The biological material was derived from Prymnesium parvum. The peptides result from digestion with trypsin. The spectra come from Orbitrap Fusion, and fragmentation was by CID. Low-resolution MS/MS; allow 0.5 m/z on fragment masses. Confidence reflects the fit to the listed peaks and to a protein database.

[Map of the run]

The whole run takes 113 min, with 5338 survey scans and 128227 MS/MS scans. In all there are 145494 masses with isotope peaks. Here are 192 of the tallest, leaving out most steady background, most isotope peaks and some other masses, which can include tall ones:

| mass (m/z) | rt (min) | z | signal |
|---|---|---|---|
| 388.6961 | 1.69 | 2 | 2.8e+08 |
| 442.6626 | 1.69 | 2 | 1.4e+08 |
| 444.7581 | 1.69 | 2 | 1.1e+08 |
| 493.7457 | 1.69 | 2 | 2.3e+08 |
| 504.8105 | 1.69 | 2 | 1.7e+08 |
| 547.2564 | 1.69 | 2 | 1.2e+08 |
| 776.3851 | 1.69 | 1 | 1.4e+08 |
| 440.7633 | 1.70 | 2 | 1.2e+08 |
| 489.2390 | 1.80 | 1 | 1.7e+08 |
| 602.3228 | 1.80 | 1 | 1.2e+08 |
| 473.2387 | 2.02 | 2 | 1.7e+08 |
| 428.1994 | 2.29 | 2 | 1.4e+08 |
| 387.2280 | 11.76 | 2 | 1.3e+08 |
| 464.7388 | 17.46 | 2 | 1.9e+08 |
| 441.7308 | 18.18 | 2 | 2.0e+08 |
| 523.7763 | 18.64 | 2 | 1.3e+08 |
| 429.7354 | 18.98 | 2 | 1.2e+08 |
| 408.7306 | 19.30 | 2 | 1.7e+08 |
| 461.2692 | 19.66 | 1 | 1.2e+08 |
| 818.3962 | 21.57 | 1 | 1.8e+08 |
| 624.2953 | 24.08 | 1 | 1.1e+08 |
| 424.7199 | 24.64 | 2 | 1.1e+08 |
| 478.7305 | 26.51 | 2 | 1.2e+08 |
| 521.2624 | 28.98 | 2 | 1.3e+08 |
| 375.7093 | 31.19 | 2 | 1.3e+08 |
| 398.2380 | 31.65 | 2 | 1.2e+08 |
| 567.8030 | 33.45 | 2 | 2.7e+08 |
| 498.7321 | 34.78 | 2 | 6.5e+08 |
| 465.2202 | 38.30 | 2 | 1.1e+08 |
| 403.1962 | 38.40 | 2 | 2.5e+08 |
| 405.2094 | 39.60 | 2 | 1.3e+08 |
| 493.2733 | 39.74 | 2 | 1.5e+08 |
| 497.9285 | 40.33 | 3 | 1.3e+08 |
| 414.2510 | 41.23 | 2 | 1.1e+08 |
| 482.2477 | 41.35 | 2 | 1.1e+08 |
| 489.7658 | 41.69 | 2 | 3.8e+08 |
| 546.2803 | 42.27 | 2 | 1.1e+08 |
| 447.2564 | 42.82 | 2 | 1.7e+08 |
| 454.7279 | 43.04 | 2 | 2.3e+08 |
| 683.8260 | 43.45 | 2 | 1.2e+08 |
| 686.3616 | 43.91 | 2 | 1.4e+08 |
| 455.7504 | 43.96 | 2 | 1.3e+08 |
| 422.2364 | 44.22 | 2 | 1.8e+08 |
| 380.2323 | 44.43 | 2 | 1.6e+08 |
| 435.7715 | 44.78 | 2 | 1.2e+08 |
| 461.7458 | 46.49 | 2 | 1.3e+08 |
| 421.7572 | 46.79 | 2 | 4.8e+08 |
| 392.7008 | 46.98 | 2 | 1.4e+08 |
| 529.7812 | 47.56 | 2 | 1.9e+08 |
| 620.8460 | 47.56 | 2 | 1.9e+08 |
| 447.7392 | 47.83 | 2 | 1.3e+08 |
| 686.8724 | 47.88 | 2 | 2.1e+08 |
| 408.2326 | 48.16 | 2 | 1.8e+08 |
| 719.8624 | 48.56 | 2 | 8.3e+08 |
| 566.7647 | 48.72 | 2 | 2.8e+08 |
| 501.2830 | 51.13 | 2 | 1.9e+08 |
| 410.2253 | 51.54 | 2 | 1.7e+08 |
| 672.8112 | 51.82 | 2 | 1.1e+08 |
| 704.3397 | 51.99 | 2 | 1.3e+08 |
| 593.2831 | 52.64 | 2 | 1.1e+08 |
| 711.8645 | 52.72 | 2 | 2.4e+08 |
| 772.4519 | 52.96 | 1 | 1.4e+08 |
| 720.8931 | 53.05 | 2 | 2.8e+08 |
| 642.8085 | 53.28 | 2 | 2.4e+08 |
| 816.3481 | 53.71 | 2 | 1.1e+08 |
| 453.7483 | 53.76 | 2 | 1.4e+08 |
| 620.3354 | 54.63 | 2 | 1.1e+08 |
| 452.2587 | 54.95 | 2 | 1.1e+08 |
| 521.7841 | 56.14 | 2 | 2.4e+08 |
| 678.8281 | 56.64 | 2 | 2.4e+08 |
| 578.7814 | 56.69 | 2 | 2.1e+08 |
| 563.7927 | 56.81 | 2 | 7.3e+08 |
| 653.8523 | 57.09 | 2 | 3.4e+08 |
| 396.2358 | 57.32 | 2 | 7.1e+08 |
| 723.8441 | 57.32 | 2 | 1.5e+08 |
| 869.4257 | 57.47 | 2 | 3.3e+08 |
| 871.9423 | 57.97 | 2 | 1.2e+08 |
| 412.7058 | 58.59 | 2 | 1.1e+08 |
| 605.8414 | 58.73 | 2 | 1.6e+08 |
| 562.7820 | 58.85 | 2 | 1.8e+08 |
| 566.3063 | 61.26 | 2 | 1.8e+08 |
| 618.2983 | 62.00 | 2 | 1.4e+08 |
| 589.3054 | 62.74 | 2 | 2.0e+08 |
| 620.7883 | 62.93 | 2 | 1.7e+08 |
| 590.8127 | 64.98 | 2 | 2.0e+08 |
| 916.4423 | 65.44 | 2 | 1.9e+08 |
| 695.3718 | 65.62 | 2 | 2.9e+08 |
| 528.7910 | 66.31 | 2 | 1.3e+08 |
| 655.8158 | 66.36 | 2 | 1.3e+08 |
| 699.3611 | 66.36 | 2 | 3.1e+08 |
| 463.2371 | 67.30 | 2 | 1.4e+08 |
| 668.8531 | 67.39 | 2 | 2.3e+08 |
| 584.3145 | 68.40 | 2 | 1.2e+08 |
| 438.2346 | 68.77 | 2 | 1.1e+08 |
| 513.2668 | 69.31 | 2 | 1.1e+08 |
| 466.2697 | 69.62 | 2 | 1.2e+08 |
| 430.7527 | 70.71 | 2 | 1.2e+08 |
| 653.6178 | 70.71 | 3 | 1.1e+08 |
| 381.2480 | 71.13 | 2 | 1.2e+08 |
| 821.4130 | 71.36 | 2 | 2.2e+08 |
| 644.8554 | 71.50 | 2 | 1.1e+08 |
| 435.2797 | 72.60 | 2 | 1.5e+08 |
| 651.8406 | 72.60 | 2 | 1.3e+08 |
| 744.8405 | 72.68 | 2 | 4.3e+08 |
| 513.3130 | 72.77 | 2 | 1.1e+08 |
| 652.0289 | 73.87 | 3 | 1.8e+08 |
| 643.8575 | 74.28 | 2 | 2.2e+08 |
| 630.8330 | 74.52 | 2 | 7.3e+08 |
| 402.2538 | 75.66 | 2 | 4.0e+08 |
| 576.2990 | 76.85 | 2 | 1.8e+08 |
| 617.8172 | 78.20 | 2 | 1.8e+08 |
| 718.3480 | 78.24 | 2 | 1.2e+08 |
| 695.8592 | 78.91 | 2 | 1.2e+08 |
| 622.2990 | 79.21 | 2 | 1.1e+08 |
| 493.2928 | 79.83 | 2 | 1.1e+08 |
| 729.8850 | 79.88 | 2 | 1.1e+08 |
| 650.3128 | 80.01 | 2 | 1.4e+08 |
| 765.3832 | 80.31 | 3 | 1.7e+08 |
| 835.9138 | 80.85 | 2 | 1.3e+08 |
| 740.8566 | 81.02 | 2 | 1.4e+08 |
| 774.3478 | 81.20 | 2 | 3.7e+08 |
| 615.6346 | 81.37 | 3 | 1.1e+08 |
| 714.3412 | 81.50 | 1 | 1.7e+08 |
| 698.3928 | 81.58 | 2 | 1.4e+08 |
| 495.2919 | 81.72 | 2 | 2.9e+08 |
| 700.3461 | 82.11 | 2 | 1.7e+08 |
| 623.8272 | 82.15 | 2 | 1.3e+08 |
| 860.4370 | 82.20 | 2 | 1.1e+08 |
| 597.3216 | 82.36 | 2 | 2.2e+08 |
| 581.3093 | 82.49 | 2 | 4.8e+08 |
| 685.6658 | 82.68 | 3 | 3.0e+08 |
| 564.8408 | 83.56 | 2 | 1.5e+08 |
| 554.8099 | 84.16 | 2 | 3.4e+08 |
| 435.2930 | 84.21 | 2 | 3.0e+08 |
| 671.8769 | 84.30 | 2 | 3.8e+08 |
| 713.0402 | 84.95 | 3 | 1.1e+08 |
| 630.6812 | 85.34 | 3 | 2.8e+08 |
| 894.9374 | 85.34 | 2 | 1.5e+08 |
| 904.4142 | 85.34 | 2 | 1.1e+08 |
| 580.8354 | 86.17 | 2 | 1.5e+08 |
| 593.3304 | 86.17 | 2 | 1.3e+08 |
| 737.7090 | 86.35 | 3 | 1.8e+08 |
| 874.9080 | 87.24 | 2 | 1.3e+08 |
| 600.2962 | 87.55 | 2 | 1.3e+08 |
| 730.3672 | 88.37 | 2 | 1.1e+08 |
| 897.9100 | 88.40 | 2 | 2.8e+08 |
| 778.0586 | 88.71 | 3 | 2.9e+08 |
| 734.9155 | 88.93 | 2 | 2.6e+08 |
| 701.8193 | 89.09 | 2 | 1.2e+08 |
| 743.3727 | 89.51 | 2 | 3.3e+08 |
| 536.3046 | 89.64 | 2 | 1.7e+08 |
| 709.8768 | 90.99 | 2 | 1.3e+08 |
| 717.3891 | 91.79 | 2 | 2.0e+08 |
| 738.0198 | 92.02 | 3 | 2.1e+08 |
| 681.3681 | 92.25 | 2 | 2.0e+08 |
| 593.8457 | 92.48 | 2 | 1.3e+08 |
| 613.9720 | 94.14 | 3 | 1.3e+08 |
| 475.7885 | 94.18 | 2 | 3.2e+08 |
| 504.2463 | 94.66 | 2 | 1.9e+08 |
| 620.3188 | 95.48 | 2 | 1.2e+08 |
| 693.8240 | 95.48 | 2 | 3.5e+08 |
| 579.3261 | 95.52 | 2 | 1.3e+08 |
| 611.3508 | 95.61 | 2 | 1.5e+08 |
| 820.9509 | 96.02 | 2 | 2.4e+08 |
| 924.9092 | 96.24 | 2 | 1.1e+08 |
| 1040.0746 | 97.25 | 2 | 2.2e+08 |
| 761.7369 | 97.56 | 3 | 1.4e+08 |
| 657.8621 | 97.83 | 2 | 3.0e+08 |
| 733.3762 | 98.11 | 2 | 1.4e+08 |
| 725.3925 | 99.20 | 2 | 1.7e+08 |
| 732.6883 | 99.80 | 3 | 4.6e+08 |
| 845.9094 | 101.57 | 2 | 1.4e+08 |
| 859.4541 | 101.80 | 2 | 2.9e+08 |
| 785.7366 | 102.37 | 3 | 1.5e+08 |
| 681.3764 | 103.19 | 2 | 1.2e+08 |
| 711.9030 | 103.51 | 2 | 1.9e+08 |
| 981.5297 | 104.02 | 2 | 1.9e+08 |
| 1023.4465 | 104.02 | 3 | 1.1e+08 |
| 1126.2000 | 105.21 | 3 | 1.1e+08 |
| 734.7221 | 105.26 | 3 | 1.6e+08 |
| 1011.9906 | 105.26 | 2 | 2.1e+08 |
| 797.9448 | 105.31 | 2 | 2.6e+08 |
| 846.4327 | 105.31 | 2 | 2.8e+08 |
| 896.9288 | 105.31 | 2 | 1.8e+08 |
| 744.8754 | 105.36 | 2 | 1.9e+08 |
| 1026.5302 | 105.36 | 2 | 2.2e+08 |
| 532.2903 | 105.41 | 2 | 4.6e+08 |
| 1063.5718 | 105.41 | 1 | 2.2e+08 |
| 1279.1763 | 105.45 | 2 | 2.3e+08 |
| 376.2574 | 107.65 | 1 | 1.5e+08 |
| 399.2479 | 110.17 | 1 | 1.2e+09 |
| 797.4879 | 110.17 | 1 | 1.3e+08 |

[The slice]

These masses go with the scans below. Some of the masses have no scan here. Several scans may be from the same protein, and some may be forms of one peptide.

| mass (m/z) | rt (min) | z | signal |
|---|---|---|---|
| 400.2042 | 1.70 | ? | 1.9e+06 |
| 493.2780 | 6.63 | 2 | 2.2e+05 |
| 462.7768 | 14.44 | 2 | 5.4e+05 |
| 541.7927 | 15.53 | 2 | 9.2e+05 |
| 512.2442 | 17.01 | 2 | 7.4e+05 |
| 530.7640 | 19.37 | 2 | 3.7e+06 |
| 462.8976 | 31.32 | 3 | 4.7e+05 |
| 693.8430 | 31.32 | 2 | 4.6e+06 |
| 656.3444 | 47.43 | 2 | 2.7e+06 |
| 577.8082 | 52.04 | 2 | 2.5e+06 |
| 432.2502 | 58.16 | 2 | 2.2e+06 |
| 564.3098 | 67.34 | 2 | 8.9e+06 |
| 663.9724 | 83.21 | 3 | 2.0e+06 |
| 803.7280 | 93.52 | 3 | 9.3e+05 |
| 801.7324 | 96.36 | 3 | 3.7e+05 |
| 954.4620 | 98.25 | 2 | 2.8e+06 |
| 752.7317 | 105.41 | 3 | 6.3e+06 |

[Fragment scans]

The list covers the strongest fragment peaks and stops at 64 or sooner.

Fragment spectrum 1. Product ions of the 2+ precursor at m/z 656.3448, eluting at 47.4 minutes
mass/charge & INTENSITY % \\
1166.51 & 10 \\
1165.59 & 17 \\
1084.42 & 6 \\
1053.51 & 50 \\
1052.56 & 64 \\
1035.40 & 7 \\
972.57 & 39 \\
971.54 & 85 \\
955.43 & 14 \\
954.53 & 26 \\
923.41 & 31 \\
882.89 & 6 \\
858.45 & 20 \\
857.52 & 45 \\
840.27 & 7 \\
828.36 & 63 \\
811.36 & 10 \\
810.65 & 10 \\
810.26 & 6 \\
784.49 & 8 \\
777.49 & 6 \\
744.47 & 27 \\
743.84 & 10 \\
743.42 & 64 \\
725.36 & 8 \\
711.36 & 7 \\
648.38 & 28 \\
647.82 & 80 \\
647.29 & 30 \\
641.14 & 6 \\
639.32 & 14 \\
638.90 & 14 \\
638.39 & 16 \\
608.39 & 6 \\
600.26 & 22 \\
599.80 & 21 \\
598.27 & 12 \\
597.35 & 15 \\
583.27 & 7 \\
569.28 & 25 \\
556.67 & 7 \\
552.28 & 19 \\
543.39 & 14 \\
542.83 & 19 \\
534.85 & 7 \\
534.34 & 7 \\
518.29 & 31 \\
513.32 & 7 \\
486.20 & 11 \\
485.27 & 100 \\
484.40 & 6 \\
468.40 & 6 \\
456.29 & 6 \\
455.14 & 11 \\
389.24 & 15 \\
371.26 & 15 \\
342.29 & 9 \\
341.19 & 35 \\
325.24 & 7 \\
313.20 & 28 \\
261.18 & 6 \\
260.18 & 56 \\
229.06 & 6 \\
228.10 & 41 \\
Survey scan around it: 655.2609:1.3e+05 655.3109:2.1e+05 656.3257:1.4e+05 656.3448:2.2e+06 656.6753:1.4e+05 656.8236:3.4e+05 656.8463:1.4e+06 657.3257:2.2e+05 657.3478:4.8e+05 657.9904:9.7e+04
What it could be: {"(+42.01)-ANLNNPKEELK": "99%"}
Source protein: Protein kinase domain-containing protein (AB1Y20_020725, A0AB34JY93)
Identified fragments:
971.54  y8+
647.82  precursor-H2O++
1052.56  b9+
743.42  y6+
260.18  y2+
1053.51  b9+ isotope
857.52  y7+
228.10  b2+
972.57  y8+ isotope
341.19  b3+
518.29  y4+
923.41  b8+
313.20  a3+
954.53  y8-NH3+
569.28  b5+
599.80  y10++
858.45  y7+ isotope
542.83  y9++
552.28  b5-NH3+
1165.59  b10+
371.26  y3-H2O+
389.24  y3+
955.43  y8-NH3+ isotope
455.14  b4+
1166.51  b10+ isotope
725.36  y6-H2O+
583.27  b10++
1035.40  b9-NH3+
777.49  b7-NH3+

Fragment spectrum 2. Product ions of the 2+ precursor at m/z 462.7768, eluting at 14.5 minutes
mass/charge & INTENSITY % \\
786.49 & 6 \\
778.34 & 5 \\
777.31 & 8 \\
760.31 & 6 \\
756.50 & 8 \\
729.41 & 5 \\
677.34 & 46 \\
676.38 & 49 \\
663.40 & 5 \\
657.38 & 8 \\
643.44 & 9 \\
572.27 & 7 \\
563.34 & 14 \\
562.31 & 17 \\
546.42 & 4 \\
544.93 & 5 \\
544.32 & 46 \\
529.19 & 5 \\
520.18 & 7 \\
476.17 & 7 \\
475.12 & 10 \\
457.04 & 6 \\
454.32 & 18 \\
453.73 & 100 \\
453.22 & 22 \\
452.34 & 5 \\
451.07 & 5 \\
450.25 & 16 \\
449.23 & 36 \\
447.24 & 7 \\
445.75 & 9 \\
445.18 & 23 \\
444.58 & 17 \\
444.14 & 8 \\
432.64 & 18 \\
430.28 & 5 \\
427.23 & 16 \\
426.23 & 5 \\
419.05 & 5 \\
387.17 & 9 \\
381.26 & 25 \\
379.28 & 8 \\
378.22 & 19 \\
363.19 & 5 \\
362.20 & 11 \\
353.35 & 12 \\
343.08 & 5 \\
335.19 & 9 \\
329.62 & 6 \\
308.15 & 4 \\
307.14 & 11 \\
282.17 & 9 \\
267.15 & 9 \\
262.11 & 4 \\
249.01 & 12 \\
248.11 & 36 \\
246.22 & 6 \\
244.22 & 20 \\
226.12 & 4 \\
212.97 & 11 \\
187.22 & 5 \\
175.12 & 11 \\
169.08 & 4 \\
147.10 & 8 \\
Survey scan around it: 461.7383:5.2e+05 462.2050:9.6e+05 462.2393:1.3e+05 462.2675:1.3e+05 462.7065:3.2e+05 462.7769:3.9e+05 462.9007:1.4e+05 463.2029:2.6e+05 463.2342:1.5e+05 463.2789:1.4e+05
What it could be: {"APLVPGKDK": "99%"}
Source protein: Protein kinase domain-containing protein (AB1Y20_020725, A0AB34JY93)
Identified fragments:
453.73  precursor-H2O++
544.32  y5+
381.26  b4+
244.22  y2-H2O+
427.23  y8++
643.44  y6+
282.17  b3+
147.10  y1+
756.50  y7+
447.24  y4+
760.31  b8-H2O+
430.28  y4-NH3+
663.40  b7+
262.11  y2+
169.08  b2+

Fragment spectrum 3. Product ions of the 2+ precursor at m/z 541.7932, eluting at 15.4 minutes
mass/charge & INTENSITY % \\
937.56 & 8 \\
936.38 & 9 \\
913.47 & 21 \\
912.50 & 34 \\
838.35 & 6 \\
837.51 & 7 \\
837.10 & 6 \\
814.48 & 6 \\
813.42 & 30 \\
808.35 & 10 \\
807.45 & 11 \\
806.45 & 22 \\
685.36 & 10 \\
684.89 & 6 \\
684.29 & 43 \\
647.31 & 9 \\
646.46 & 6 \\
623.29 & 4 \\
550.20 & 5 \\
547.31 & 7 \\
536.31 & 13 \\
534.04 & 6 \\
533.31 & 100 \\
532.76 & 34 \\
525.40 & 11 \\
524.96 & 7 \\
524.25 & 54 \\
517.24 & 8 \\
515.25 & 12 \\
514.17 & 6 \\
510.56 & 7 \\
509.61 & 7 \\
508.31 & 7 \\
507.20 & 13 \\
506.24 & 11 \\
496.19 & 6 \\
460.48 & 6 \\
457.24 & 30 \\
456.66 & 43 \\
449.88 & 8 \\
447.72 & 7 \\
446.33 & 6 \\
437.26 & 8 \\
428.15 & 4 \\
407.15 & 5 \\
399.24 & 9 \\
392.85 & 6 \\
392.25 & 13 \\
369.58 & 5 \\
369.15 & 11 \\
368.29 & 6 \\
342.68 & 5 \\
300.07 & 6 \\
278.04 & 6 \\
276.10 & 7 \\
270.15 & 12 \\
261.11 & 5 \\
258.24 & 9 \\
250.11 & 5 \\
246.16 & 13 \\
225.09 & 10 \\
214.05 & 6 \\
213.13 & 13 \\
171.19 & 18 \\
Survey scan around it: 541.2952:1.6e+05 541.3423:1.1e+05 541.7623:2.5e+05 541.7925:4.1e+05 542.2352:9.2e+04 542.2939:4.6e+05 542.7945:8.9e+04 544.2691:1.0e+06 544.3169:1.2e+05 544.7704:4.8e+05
What it could be: {"AVVEHSAIEK": "99%"}
Source protein: Protein kinase domain-containing protein (AB1Y20_020725, A0AB34JY93)
Identified fragments:
456.66  y8++
684.29  y6+
912.50  y8+
532.76  precursor-H2O++
813.42  y7+
913.47  y8+ isotope
171.19  b2+
536.31  b5+
270.15  b3+
807.45  b8+
506.24  y9++
258.24  y2-H2O+
936.38  b9+
399.24  b4+
547.31  y5+
276.10  y2+
814.48  y7+ isotope
342.68  y6++
623.29  b6+

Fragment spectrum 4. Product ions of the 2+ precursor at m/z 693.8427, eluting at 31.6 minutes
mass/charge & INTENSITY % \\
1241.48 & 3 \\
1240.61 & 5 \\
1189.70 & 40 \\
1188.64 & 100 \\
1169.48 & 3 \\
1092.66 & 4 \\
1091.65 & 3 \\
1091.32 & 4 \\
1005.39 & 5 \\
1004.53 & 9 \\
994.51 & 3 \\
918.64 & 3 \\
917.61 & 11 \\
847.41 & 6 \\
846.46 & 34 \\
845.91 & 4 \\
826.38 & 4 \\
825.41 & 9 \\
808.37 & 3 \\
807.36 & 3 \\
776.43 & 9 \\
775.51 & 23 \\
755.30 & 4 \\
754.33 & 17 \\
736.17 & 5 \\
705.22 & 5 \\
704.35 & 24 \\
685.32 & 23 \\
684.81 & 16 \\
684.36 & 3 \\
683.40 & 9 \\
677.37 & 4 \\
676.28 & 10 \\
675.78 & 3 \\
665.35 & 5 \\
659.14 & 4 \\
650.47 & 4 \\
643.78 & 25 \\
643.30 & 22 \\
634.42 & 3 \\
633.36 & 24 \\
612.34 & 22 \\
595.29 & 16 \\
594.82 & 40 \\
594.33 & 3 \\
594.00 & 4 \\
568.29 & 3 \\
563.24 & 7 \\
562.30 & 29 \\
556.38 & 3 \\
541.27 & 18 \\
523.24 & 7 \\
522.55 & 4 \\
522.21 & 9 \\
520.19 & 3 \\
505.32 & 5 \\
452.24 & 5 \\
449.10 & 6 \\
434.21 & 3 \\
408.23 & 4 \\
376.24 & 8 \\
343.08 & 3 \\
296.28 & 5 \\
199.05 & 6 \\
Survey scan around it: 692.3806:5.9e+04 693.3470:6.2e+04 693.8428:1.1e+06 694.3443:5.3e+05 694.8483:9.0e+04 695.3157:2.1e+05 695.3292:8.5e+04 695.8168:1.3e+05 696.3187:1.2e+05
What it could be: {"TPPSSAAAAAGESAAK": "99%"}
Source protein: Protein kinase domain-containing protein (AB1Y20_020725, A0AB34JY93)
Identified fragments:
1188.64  y14+
1189.70  y14+ isotope
594.82  y14++
846.46  y10+
562.30  y6+
643.78  y15++
704.35  y8+
633.36  y7+
775.51  y9+
612.34  b7+
541.27  b6+
754.33  b9+
684.81  precursor-H2O++
917.61  y11+
776.43  y9+ isotope
683.40  b8+
1004.53  y12+
825.41  b10+
376.24  y4+
563.24  y6+ isotope
847.41  y10+ isotope
199.05  b2+
1005.39  y12+ isotope
452.24  b5-H2O+
705.22  y8+ isotope
296.28  b3+
665.35  b8-H2O+
1240.61  b15+
505.32  y5+
755.30  b9+ isotope
826.38  b10+ isotope
634.42  y7+ isotope
1091.65  y13+
807.36  b10-H2O+
684.36  b8+ isotope
918.64  y11+ isotope
1241.48  b15+ isotope
1169.48  b14+
594.33  b7-H2O+

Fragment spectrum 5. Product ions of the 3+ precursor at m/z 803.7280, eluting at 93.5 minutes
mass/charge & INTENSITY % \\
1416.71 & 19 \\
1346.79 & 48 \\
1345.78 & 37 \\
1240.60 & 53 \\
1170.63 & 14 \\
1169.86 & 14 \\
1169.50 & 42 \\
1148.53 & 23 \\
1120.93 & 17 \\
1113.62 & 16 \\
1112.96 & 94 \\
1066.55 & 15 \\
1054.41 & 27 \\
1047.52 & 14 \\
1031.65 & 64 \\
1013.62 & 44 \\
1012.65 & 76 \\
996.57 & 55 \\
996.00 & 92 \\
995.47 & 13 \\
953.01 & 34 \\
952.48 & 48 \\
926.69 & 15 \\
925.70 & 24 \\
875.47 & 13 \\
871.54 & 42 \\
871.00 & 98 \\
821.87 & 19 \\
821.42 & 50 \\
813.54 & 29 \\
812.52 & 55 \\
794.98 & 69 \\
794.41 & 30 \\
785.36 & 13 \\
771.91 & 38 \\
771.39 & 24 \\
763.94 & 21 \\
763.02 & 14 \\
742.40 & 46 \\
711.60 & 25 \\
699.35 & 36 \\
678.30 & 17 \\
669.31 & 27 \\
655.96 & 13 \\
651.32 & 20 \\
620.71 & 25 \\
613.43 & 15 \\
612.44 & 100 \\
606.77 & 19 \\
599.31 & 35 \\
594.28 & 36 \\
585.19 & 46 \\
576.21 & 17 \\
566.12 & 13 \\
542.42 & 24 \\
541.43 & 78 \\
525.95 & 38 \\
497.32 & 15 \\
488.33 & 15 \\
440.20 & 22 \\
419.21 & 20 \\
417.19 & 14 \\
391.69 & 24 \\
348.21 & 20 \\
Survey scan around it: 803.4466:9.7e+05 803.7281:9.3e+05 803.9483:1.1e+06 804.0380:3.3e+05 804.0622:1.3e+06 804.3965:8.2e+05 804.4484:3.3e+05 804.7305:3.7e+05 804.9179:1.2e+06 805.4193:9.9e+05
What it could be: {"IAYASYVDESLFGNPHATAVQR": "99%"}
Source protein: Trichohyalin-plectin-homology domain-containing protein (AB1Y20_000225, A0AB34K8E8)
Identified fragments:
871.00  y16++
1112.96  y20++
996.00  y18++
1012.65  b9+
1031.65  y19++
821.42  y15++
952.48  y17++
742.40  y20+++
1013.62  b9+ isotope
525.95  y10++
699.35  y13++
599.31  y11++
1054.41  b20++
669.31  b6+
391.69  y7++
1148.53  y21++
440.20  y8++
763.94  y14++
348.21  b3+
419.21  b4+
651.32  b6-H2O+
1416.71  b13+
606.77  b11++
497.32  y9++
488.33  b5-H2O+
655.96  y12++

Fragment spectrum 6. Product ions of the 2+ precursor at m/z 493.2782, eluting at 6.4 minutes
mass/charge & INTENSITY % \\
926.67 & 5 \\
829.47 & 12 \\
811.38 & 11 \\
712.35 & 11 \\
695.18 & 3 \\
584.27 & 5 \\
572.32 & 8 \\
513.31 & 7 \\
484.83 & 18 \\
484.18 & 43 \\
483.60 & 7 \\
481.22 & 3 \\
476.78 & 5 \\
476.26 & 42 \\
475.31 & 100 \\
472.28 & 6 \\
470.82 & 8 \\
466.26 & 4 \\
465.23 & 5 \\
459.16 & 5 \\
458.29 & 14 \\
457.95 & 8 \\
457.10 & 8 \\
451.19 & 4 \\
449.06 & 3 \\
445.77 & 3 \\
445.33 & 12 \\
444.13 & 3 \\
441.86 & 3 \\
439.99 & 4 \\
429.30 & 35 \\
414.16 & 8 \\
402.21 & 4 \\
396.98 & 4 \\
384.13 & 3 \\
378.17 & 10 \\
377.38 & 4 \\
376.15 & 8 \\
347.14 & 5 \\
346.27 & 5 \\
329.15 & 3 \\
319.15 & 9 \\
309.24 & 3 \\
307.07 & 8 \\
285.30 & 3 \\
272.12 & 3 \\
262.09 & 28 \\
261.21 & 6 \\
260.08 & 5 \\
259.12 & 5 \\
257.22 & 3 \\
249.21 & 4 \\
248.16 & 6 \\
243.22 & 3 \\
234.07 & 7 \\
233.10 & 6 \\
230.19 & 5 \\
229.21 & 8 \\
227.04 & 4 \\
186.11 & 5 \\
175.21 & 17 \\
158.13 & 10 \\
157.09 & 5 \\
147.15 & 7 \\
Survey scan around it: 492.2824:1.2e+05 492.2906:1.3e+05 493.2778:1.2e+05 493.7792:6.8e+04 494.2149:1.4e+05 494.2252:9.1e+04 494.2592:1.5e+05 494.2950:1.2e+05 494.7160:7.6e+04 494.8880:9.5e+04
What it could be: {"RQEVAQVR": "98%"}
Source protein: Trichohyalin-plectin-homology domain-containing protein (AB1Y20_000225, A0AB34K8E8)
Identified fragments:
484.18  precursor-H2O++
175.21  y1+
829.47  y7+
811.38  b7+
712.35  b6+
158.13  y1-NH3+
414.16  b3+
572.32  y5+
513.31  b4+
584.27  b5+
157.09  y1-H2O+
402.21  y3+

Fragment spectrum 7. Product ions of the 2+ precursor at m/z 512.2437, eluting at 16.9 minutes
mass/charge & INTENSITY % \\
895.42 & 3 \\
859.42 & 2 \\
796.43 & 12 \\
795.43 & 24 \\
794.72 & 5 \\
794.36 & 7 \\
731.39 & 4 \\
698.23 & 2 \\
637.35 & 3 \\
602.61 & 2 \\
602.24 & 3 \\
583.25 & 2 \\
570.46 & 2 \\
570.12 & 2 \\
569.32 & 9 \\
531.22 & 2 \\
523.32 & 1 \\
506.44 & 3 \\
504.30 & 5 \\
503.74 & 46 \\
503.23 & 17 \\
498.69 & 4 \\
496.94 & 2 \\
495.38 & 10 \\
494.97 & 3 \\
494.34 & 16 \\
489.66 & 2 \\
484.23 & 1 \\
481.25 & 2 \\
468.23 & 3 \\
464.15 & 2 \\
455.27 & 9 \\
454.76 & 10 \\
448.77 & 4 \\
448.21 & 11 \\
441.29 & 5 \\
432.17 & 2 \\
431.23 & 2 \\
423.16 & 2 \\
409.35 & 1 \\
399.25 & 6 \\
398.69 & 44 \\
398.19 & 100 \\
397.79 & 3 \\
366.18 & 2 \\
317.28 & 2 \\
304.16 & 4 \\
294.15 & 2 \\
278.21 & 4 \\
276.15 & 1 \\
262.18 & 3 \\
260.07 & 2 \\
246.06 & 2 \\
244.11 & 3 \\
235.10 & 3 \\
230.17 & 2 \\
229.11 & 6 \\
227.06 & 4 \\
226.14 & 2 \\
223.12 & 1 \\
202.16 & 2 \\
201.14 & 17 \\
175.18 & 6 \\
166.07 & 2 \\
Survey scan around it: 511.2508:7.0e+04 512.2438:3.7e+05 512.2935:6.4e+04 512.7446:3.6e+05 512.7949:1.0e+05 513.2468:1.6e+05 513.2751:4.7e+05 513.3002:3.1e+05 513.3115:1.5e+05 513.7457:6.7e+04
What it could be: {"DLPEGAHER": "99%"}
Source protein: Protein kinase domain-containing protein (AB1Y20_020725, A0AB34JY93)
Identified fragments:
398.19  y7++
503.74  precursor-H2O++
795.43  y7+
201.14  a2+
494.34  y4-H2O+ or b5-H2O+
796.43  y7+ isotope
454.76  y8++
569.32  y5+
455.27  b4+
175.18  y1+
229.11  b2+
441.29  y3+
304.16  y2+
583.25  b6+

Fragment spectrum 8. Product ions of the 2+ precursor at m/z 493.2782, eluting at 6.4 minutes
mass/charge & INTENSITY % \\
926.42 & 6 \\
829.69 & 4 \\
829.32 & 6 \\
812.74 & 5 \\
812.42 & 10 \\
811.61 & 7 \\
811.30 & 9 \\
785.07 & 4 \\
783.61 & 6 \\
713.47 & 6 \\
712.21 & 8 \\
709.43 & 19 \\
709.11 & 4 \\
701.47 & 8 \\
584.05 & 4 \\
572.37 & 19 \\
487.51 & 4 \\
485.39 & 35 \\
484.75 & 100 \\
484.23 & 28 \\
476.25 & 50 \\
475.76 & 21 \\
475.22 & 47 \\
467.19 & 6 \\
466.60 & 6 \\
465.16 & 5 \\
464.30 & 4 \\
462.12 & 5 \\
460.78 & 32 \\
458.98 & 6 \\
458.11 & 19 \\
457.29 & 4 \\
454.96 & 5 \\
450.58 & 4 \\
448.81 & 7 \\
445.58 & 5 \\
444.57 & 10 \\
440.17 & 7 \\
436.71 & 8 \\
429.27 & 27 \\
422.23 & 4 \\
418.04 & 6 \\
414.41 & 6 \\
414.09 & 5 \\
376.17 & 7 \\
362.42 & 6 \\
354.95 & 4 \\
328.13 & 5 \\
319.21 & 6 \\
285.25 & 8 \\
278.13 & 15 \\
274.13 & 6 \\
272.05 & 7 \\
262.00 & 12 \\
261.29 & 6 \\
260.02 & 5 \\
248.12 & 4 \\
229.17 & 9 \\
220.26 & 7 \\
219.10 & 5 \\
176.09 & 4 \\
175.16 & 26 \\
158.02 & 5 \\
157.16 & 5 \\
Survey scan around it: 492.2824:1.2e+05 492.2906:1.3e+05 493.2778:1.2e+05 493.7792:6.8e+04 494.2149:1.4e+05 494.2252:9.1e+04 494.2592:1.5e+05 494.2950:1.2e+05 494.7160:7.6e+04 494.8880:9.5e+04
The same precursor as scan 6 and at about the same time. Recurring here: scan 6's b3+, b6+, b7+, y1+ and y5+.
What it could be: {"RQEVAQVR": "98%"}
Source protein: Trichohyalin-plectin-homology domain-containing protein (AB1Y20_000225, A0AB34K8E8)
Identified fragments:
484.75  precursor-H2O++
175.16  y1+
572.37  y5+
812.42  y7-NH3+
811.30  b7+
701.47  y6+
712.21  b6+
285.25  b2+
274.13  y2+
414.41  b3+
158.02  y1-NH3+
157.16  y1-H2O+

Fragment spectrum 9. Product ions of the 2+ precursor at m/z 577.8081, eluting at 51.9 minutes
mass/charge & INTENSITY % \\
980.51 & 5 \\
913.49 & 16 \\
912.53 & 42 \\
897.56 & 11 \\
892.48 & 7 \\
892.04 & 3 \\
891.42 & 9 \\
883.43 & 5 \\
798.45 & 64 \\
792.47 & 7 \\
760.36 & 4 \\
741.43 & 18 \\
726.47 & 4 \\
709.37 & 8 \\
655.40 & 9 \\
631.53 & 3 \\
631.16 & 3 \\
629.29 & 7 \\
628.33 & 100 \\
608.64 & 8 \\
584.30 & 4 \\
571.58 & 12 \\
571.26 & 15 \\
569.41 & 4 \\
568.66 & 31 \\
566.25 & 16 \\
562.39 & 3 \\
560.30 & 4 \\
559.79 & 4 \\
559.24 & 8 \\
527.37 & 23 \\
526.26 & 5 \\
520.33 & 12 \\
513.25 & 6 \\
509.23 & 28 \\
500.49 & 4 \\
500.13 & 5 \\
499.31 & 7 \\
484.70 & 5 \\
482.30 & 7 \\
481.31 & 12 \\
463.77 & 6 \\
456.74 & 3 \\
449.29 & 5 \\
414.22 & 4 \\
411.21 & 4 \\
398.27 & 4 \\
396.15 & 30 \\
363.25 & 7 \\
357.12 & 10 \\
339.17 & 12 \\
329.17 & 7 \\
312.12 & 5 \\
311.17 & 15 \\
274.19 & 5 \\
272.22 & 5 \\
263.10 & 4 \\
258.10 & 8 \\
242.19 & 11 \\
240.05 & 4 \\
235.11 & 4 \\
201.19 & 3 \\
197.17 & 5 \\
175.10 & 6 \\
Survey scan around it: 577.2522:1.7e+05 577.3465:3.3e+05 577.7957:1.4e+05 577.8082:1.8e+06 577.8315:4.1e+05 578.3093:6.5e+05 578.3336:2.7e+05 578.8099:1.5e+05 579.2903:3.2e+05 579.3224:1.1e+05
What it could be: {"EGAVGLGPEAVR": "99%"}
Source protein: Protein kinase domain-containing protein (AB1Y20_020725, A0AB34JY93)
Identified fragments:
628.33  y6+
798.45  y8+
568.66  precursor-H2O++
396.15  b5-H2O+
509.23  b6-H2O+
527.37  b6+
741.43  y7+
566.25  b7-H2O+
571.26  y5+
339.17  b4-H2O+
897.56  y9+
357.12  b4+
258.10  b3+
499.31  a6+
629.29  y6+ isotope
329.17  a4+
792.47  b9-H2O+
513.25  y11++
175.10  y1+
980.51  b11+
449.29  y9++
274.19  y2+
240.05  b3-H2O+
414.22  b5+
584.30  b7+

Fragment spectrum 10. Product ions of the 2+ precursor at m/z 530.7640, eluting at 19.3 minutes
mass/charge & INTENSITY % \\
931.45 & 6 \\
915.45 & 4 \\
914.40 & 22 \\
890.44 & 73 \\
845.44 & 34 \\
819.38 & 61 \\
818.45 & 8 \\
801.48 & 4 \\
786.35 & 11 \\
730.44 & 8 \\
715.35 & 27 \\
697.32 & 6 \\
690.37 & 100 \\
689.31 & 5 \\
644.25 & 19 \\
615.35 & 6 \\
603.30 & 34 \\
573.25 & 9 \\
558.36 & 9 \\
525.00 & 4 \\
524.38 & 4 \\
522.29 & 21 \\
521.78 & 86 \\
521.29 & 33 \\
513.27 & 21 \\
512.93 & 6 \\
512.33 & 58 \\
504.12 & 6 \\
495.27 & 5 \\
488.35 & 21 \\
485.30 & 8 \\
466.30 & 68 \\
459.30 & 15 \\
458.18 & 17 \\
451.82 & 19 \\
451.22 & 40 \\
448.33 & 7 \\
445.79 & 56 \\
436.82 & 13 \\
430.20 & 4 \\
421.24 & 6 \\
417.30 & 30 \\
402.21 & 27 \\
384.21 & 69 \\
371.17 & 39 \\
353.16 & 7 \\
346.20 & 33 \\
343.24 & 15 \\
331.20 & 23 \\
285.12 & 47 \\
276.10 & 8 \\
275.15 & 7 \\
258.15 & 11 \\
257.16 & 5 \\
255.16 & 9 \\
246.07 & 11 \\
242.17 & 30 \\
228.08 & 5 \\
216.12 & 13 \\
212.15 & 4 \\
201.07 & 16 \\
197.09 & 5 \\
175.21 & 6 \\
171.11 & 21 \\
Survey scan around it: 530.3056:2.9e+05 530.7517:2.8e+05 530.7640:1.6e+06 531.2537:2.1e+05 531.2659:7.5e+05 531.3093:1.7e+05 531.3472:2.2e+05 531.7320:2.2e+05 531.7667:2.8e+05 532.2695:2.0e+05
What it could be: {"GLAESDAAAQK": "99%"}
Source protein: Major facilitator superfamily (MFS) profile domain-containing protein (AB1Y20_004001, A0AB34J8P4)
Identified fragments:
690.37  y7+
521.78  precursor-H2O++
890.44  y9+
819.38  y8+
445.79  y9++
371.17  b4+
603.30  y6+
346.20  y3+
417.30  y4+
242.17  b3+
715.35  b8+
914.40  b10+
488.35  y5+
171.11  b2+
644.25  b7+
458.18  b5+
343.24  a4+
436.82  y9-H2O++
786.35  b9+
258.15  y2-NH3+
573.25  b6+
275.15  y2+
353.16  b4-H2O+
697.32  b8-H2O+
257.16  y2-H2O+
915.45  b10+ isotope
801.48  y8-H2O+
430.20  a5+

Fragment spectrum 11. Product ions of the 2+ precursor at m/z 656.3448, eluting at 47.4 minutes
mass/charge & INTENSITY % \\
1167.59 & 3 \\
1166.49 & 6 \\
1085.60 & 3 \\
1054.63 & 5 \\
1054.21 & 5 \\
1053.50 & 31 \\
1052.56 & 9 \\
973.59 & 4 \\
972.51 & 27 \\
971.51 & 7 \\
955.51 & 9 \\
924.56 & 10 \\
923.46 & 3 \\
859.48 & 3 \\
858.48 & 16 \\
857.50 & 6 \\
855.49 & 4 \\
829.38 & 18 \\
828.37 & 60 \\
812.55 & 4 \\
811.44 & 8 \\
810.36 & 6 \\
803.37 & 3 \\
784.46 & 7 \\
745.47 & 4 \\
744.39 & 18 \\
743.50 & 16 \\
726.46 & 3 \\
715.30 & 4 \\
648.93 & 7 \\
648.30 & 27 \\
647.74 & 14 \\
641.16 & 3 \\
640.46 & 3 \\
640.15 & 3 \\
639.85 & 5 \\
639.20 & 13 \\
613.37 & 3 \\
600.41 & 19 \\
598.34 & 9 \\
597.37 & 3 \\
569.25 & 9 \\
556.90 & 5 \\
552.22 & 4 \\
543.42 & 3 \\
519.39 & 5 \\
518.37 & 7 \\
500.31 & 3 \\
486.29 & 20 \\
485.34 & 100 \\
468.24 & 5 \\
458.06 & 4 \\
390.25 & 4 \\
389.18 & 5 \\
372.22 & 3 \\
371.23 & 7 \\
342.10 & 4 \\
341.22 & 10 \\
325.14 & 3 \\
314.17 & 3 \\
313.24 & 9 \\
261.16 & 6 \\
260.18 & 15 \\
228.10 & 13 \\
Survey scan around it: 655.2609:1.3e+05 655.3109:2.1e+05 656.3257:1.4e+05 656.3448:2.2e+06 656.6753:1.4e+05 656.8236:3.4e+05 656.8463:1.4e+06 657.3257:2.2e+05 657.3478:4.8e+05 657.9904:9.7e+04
Same precursor as scan 1 and at about the same time. Recurring here: scan 1's b8+, b9+, y2+, y3+, y4+, y6+, y7+ and y8+.
What it could be: {"(+42.01)-ANLNNPKEELK": "99%"}
Source protein: Protein kinase domain-containing protein (AB1Y20_020725, A0AB34JY93)
Identified fragments:
648.30  b6-H2O+
743.50  y6+
260.18  y2+
228.10  b2+
341.22  b3+
569.25  b5+
313.24  a3+
1052.56  b9+
971.51  y8+
518.37  y4+
371.23  y3-H2O+
857.50  y7+
389.18  y3+
552.22  b5-NH3+
500.31  y4-H2O+
923.46  b8+
726.46  y6-NH3+

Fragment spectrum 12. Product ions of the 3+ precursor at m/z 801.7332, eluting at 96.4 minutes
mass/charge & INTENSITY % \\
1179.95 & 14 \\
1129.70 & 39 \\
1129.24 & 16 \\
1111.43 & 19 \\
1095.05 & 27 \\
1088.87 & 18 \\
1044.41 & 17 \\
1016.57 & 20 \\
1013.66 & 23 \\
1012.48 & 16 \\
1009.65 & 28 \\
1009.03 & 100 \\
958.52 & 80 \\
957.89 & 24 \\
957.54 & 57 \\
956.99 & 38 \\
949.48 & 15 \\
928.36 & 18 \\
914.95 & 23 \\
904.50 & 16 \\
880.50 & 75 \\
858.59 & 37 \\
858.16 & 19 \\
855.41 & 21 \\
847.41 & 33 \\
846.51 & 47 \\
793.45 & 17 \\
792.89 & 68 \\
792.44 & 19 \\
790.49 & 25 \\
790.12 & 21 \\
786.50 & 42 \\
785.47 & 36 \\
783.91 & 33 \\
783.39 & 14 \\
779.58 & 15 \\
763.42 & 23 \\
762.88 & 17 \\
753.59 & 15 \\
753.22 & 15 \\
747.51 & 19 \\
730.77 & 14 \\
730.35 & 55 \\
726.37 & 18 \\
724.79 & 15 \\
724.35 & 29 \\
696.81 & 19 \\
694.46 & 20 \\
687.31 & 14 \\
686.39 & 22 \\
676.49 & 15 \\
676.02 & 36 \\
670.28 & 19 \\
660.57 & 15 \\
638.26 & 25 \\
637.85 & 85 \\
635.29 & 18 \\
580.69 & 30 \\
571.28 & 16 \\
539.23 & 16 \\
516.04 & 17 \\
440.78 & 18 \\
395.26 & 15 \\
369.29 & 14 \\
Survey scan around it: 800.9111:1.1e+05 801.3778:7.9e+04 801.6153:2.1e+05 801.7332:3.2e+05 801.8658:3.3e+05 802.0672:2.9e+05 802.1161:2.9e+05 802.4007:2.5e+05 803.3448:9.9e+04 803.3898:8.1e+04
What it could be: {"VDTATSLSQLLGEHAPPPPEGMR": "99%"}
Source protein: UBX domain-containing protein (AB1Y20_019189, A0AB34JQP5)
Identified fragments:
1009.03  y19++
637.85  y12++
958.52  y18++
880.50  y8+
730.35  y21+++
1129.70  b11+
956.99  b19++
858.59  y16++
1095.05  y21++
914.95  y17++
686.39  y6+
694.46  y13++
1016.57  b10+
670.28  b7-H2O+
440.78  y8++
1044.41  y20++
571.28  y5-H2O+
783.39  y7+

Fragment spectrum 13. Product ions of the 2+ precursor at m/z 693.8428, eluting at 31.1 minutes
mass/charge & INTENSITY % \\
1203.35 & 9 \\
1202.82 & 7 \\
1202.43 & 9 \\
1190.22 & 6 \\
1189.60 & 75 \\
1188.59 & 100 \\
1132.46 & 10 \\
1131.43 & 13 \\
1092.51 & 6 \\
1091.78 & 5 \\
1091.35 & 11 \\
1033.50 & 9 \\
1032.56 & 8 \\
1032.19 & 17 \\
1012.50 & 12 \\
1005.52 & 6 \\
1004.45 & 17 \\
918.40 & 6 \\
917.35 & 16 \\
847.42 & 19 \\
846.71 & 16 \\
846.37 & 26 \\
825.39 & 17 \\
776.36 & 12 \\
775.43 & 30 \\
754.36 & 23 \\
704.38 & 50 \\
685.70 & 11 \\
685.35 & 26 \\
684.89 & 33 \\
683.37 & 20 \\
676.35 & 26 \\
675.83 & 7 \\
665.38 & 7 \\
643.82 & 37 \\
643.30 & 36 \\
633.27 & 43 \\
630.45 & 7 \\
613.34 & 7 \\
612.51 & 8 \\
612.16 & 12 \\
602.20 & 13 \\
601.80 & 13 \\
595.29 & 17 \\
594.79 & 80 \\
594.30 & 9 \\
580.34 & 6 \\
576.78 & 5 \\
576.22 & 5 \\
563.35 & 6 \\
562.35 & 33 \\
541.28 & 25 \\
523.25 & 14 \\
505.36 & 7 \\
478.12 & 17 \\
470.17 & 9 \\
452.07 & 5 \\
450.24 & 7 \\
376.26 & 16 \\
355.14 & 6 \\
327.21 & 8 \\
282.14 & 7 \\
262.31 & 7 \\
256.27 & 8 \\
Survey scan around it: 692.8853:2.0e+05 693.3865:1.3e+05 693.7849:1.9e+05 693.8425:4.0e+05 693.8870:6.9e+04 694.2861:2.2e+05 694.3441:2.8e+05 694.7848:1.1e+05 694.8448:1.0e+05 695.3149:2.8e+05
Same precursor as scan 4. The peaks in common include that scan's y8+, y9+, y10+, y11+, y12+, y14+, y14++ and y15++.
What it could be: {"TPPSSAAAAAGESAAK": "99%"}
Source protein: Protein kinase domain-containing protein (AB1Y20_020725, A0AB34JY93)
Identified fragments:
1188.59  y14+
594.79  y14++
1189.60  y14+ isotope
704.38  y8+
633.27  y7+
643.82  y15++
684.89  precursor-H2O++
562.35  y6+
775.43  y9+
846.37  y10+
541.28  b6+
754.36  b9+
683.37  b8+
825.39  b10+
1004.45  y12+
376.26  y4+
917.35  y11+
523.25  b6-H2O+
776.36  y9+ isotope
612.16  b7+
594.30  b7-H2O+
470.17  b5+
450.24  y11-H2O++
505.36  y5+
665.38  b8-H2O+
563.35  y6+ isotope
355.14  a4+
918.40  y11+ isotope
1005.52  y12+ isotope

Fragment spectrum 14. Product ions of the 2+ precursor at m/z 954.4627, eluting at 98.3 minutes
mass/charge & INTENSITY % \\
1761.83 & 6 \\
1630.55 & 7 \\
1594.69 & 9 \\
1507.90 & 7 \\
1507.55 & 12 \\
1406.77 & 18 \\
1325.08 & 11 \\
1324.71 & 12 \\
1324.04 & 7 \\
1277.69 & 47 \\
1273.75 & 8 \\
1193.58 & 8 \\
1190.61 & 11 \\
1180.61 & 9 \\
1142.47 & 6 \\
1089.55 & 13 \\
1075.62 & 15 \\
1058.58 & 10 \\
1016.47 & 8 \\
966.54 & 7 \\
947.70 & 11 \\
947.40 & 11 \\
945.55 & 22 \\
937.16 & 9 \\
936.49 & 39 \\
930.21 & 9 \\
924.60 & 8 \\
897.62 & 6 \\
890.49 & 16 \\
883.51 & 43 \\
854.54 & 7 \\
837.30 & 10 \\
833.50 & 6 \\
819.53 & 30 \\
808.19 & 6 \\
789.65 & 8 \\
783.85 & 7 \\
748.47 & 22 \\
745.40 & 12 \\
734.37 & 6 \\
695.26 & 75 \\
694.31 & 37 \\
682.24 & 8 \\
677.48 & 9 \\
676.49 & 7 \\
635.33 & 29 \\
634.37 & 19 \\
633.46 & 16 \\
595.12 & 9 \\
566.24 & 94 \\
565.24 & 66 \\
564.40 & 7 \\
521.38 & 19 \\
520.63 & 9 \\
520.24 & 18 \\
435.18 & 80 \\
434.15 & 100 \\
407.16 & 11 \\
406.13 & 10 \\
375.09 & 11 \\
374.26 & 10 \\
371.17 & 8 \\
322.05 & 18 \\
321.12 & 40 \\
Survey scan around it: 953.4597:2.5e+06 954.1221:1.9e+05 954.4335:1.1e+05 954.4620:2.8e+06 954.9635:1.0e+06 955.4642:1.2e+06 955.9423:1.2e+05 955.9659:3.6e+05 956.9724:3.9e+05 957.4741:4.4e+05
What it could be: {"LSLSTESDQGAALDELMK": "99%"}
Source protein: Major facilitator superfamily (MFS) profile domain-containing protein (AB1Y20_004001, A0AB34J8P4)
Identified fragments:
1277.69  y12+
819.53  y7+
635.33  y5+
748.47  y6+
945.55  precursor-H2O++
1406.77  y13+
520.24  y4+
890.49  y8+
1075.62  y10+
1089.55  b11+
745.40  y14-H2O++
947.70  y9+
1190.61  y11+
374.26  y3-NH3+
1058.58  y10-NH3+
1594.69  y15+
1273.75  b13+
1507.90  y14+
854.54  y16++
833.50  b8+
1142.47  b12-H2O+
1761.83  b17+

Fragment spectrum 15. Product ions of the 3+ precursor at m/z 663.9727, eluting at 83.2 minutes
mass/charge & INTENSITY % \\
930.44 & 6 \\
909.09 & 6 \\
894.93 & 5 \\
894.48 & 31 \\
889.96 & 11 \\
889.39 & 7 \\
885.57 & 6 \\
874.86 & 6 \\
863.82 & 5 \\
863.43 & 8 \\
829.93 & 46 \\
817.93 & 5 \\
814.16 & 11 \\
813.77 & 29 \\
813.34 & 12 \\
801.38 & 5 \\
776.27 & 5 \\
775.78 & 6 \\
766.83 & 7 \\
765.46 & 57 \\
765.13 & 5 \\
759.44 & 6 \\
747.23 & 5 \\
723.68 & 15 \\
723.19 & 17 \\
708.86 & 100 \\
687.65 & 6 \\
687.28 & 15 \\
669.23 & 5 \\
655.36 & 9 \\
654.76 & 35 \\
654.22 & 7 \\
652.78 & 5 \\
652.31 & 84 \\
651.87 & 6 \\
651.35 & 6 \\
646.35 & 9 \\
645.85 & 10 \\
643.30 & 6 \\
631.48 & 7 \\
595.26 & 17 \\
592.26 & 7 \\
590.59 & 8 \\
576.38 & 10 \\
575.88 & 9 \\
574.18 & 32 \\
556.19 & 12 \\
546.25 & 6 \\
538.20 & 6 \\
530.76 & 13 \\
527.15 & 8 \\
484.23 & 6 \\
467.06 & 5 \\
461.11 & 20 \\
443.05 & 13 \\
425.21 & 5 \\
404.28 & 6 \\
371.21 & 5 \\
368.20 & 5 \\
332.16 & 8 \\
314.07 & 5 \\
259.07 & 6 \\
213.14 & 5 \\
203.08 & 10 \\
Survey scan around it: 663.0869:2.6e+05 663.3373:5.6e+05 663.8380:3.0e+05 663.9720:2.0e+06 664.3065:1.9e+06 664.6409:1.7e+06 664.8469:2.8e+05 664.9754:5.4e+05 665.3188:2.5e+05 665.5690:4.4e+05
What it could be: {"SDEELLNESAEFVHTNR": "99%"}
Source protein: Major facilitator superfamily (MFS) profile domain-containing protein (AB1Y20_004001, A0AB34J8P4)
Identified fragments:
708.86  y12++
652.31  y11++
765.46  y13++
829.93  y14++
574.18  b5+
894.48  y15++
461.11  b4+
595.26  y10++
687.28  b6+
530.76  y9++
443.05  b4-H2O+
556.19  b5-H2O+
203.08  b2+
527.15  y4+
332.16  b3+
930.44  b8+
669.23  b6-H2O+
801.38  b7+

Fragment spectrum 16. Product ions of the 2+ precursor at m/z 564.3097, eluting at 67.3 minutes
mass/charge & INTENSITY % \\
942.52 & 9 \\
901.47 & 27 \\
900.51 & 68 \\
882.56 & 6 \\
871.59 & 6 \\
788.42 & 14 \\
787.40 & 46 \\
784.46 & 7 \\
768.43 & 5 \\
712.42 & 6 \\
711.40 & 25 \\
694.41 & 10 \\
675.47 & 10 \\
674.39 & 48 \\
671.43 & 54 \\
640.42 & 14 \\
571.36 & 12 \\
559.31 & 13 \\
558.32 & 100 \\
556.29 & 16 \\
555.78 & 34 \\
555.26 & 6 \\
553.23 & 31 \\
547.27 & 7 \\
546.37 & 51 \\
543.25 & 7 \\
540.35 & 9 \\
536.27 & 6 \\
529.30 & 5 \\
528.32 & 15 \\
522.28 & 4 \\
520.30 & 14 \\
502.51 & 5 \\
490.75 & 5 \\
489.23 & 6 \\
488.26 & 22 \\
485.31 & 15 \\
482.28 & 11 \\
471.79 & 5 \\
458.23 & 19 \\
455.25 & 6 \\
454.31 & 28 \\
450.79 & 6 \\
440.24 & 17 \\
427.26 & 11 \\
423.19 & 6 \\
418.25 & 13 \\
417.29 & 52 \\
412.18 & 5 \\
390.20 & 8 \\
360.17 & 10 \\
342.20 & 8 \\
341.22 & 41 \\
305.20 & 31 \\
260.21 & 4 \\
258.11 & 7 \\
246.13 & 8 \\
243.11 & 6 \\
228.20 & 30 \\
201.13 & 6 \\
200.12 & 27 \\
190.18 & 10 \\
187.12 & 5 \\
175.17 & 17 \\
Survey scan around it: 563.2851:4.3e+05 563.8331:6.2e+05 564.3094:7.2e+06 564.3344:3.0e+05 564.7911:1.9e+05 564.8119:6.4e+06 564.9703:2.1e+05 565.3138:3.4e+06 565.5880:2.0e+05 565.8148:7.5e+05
What it could be: {"NILLDAAGNAR": "99%"}
Source protein: Protein kinase domain-containing protein (AB1Y20_020725, A0AB34JY93)
Identified fragments:
900.51  y9+
417.29  y4+
674.39  y7+
787.40  y8+
341.22  b3+
555.78  precursor-H2O++
228.20  b2+
454.31  b4+
200.12  a2+
901.47  y9+ isotope
711.40  b7+
488.26  y5+
175.17  y1+
640.42  b6+
788.42  y8+ isotope
418.25  y4+ isotope
559.31  y6+
360.17  y3+
694.41  b7-NH3+
675.47  y7+ isotope
246.13  y2+
489.23  y5+ isotope
455.25  b4+ isotope
712.42  b7+ isotope
450.79  y9++
768.43  b8+

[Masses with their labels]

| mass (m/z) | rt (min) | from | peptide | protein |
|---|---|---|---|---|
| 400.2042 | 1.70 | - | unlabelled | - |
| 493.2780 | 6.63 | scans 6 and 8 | RQEVAQVR | Trichohyalin-plectin-homology domain-containing protein (A0AB34K8E8) |
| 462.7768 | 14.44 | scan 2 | APLVPGKDK | Protein kinase domain-containing protein (A0AB34JY93) |
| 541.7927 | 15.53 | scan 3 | AVVEHSAIEK | Protein kinase domain-containing protein (A0AB34JY93) |
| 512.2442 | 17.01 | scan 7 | DLPEGAHER | Protein kinase domain-containing protein (A0AB34JY93) |
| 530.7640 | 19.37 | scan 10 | GLAESDAAAQK | Major facilitator superfamily (MFS) profile domain-containing protein (A0AB34J8P4) |
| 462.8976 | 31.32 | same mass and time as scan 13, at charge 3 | TPPSSAAAAAGESAAK | Protein kinase domain-containing protein (A0AB34JY93) |
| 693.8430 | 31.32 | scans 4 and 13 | TPPSSAAAAAGESAAK | Protein kinase domain-containing protein (A0AB34JY93) |
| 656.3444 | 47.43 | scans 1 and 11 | (+42.01)-ANLNNPKEELK | Protein kinase domain-containing protein (A0AB34JY93) |
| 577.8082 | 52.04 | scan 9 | EGAVGLGPEAVR | Protein kinase domain-containing protein (A0AB34JY93) |
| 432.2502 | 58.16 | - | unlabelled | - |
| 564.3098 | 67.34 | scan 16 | NILLDAAGNAR | Protein kinase domain-containing protein (A0AB34JY93) |
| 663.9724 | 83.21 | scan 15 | SDEELLNESAEFVHTNR | Major facilitator superfamily (MFS) profile domain-containing protein (A0AB34J8P4) |
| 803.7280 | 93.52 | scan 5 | IAYASYVDESLFGNPHATAVQR | Trichohyalin-plectin-homology domain-containing protein (A0AB34K8E8) |
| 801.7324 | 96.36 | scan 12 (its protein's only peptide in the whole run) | VDTATSLSQLLGEHAPPPPEGMR | UBX domain-containing protein (A0AB34JQP5) (rests on one peptide) |
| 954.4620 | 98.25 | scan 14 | LSLSTESDQGAALDELMK | Major facilitator superfamily (MFS) profile domain-containing protein (A0AB34J8P4) |
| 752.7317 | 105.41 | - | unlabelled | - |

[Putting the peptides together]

- Scans 1, 2, 3, 4, 7, 9, 11, 13 and 16: 7 peptides of Protein kinase domain-containing protein (AB1Y20_020725, A0AB34JY93). These scans cover residues 2-12, 293-304, 331-341, 477-485, 505-513, 523-532 and 560-575 of its 591 residues.
- Scans 5, 6 and 8: 2 peptides of Trichohyalin-plectin-homology domain-containing protein (AB1Y20_000225, A0AB34K8E8). These scans cover residues 9-30 and 206-213 of its 503 residues.
- Scans 10, 14 and 15: 3 peptides of Major facilitator superfamily (MFS) profile domain-containing protein (AB1Y20_004001, A0AB34J8P4). These scans cover residues 414-442 and 480-496 of its 504 residues.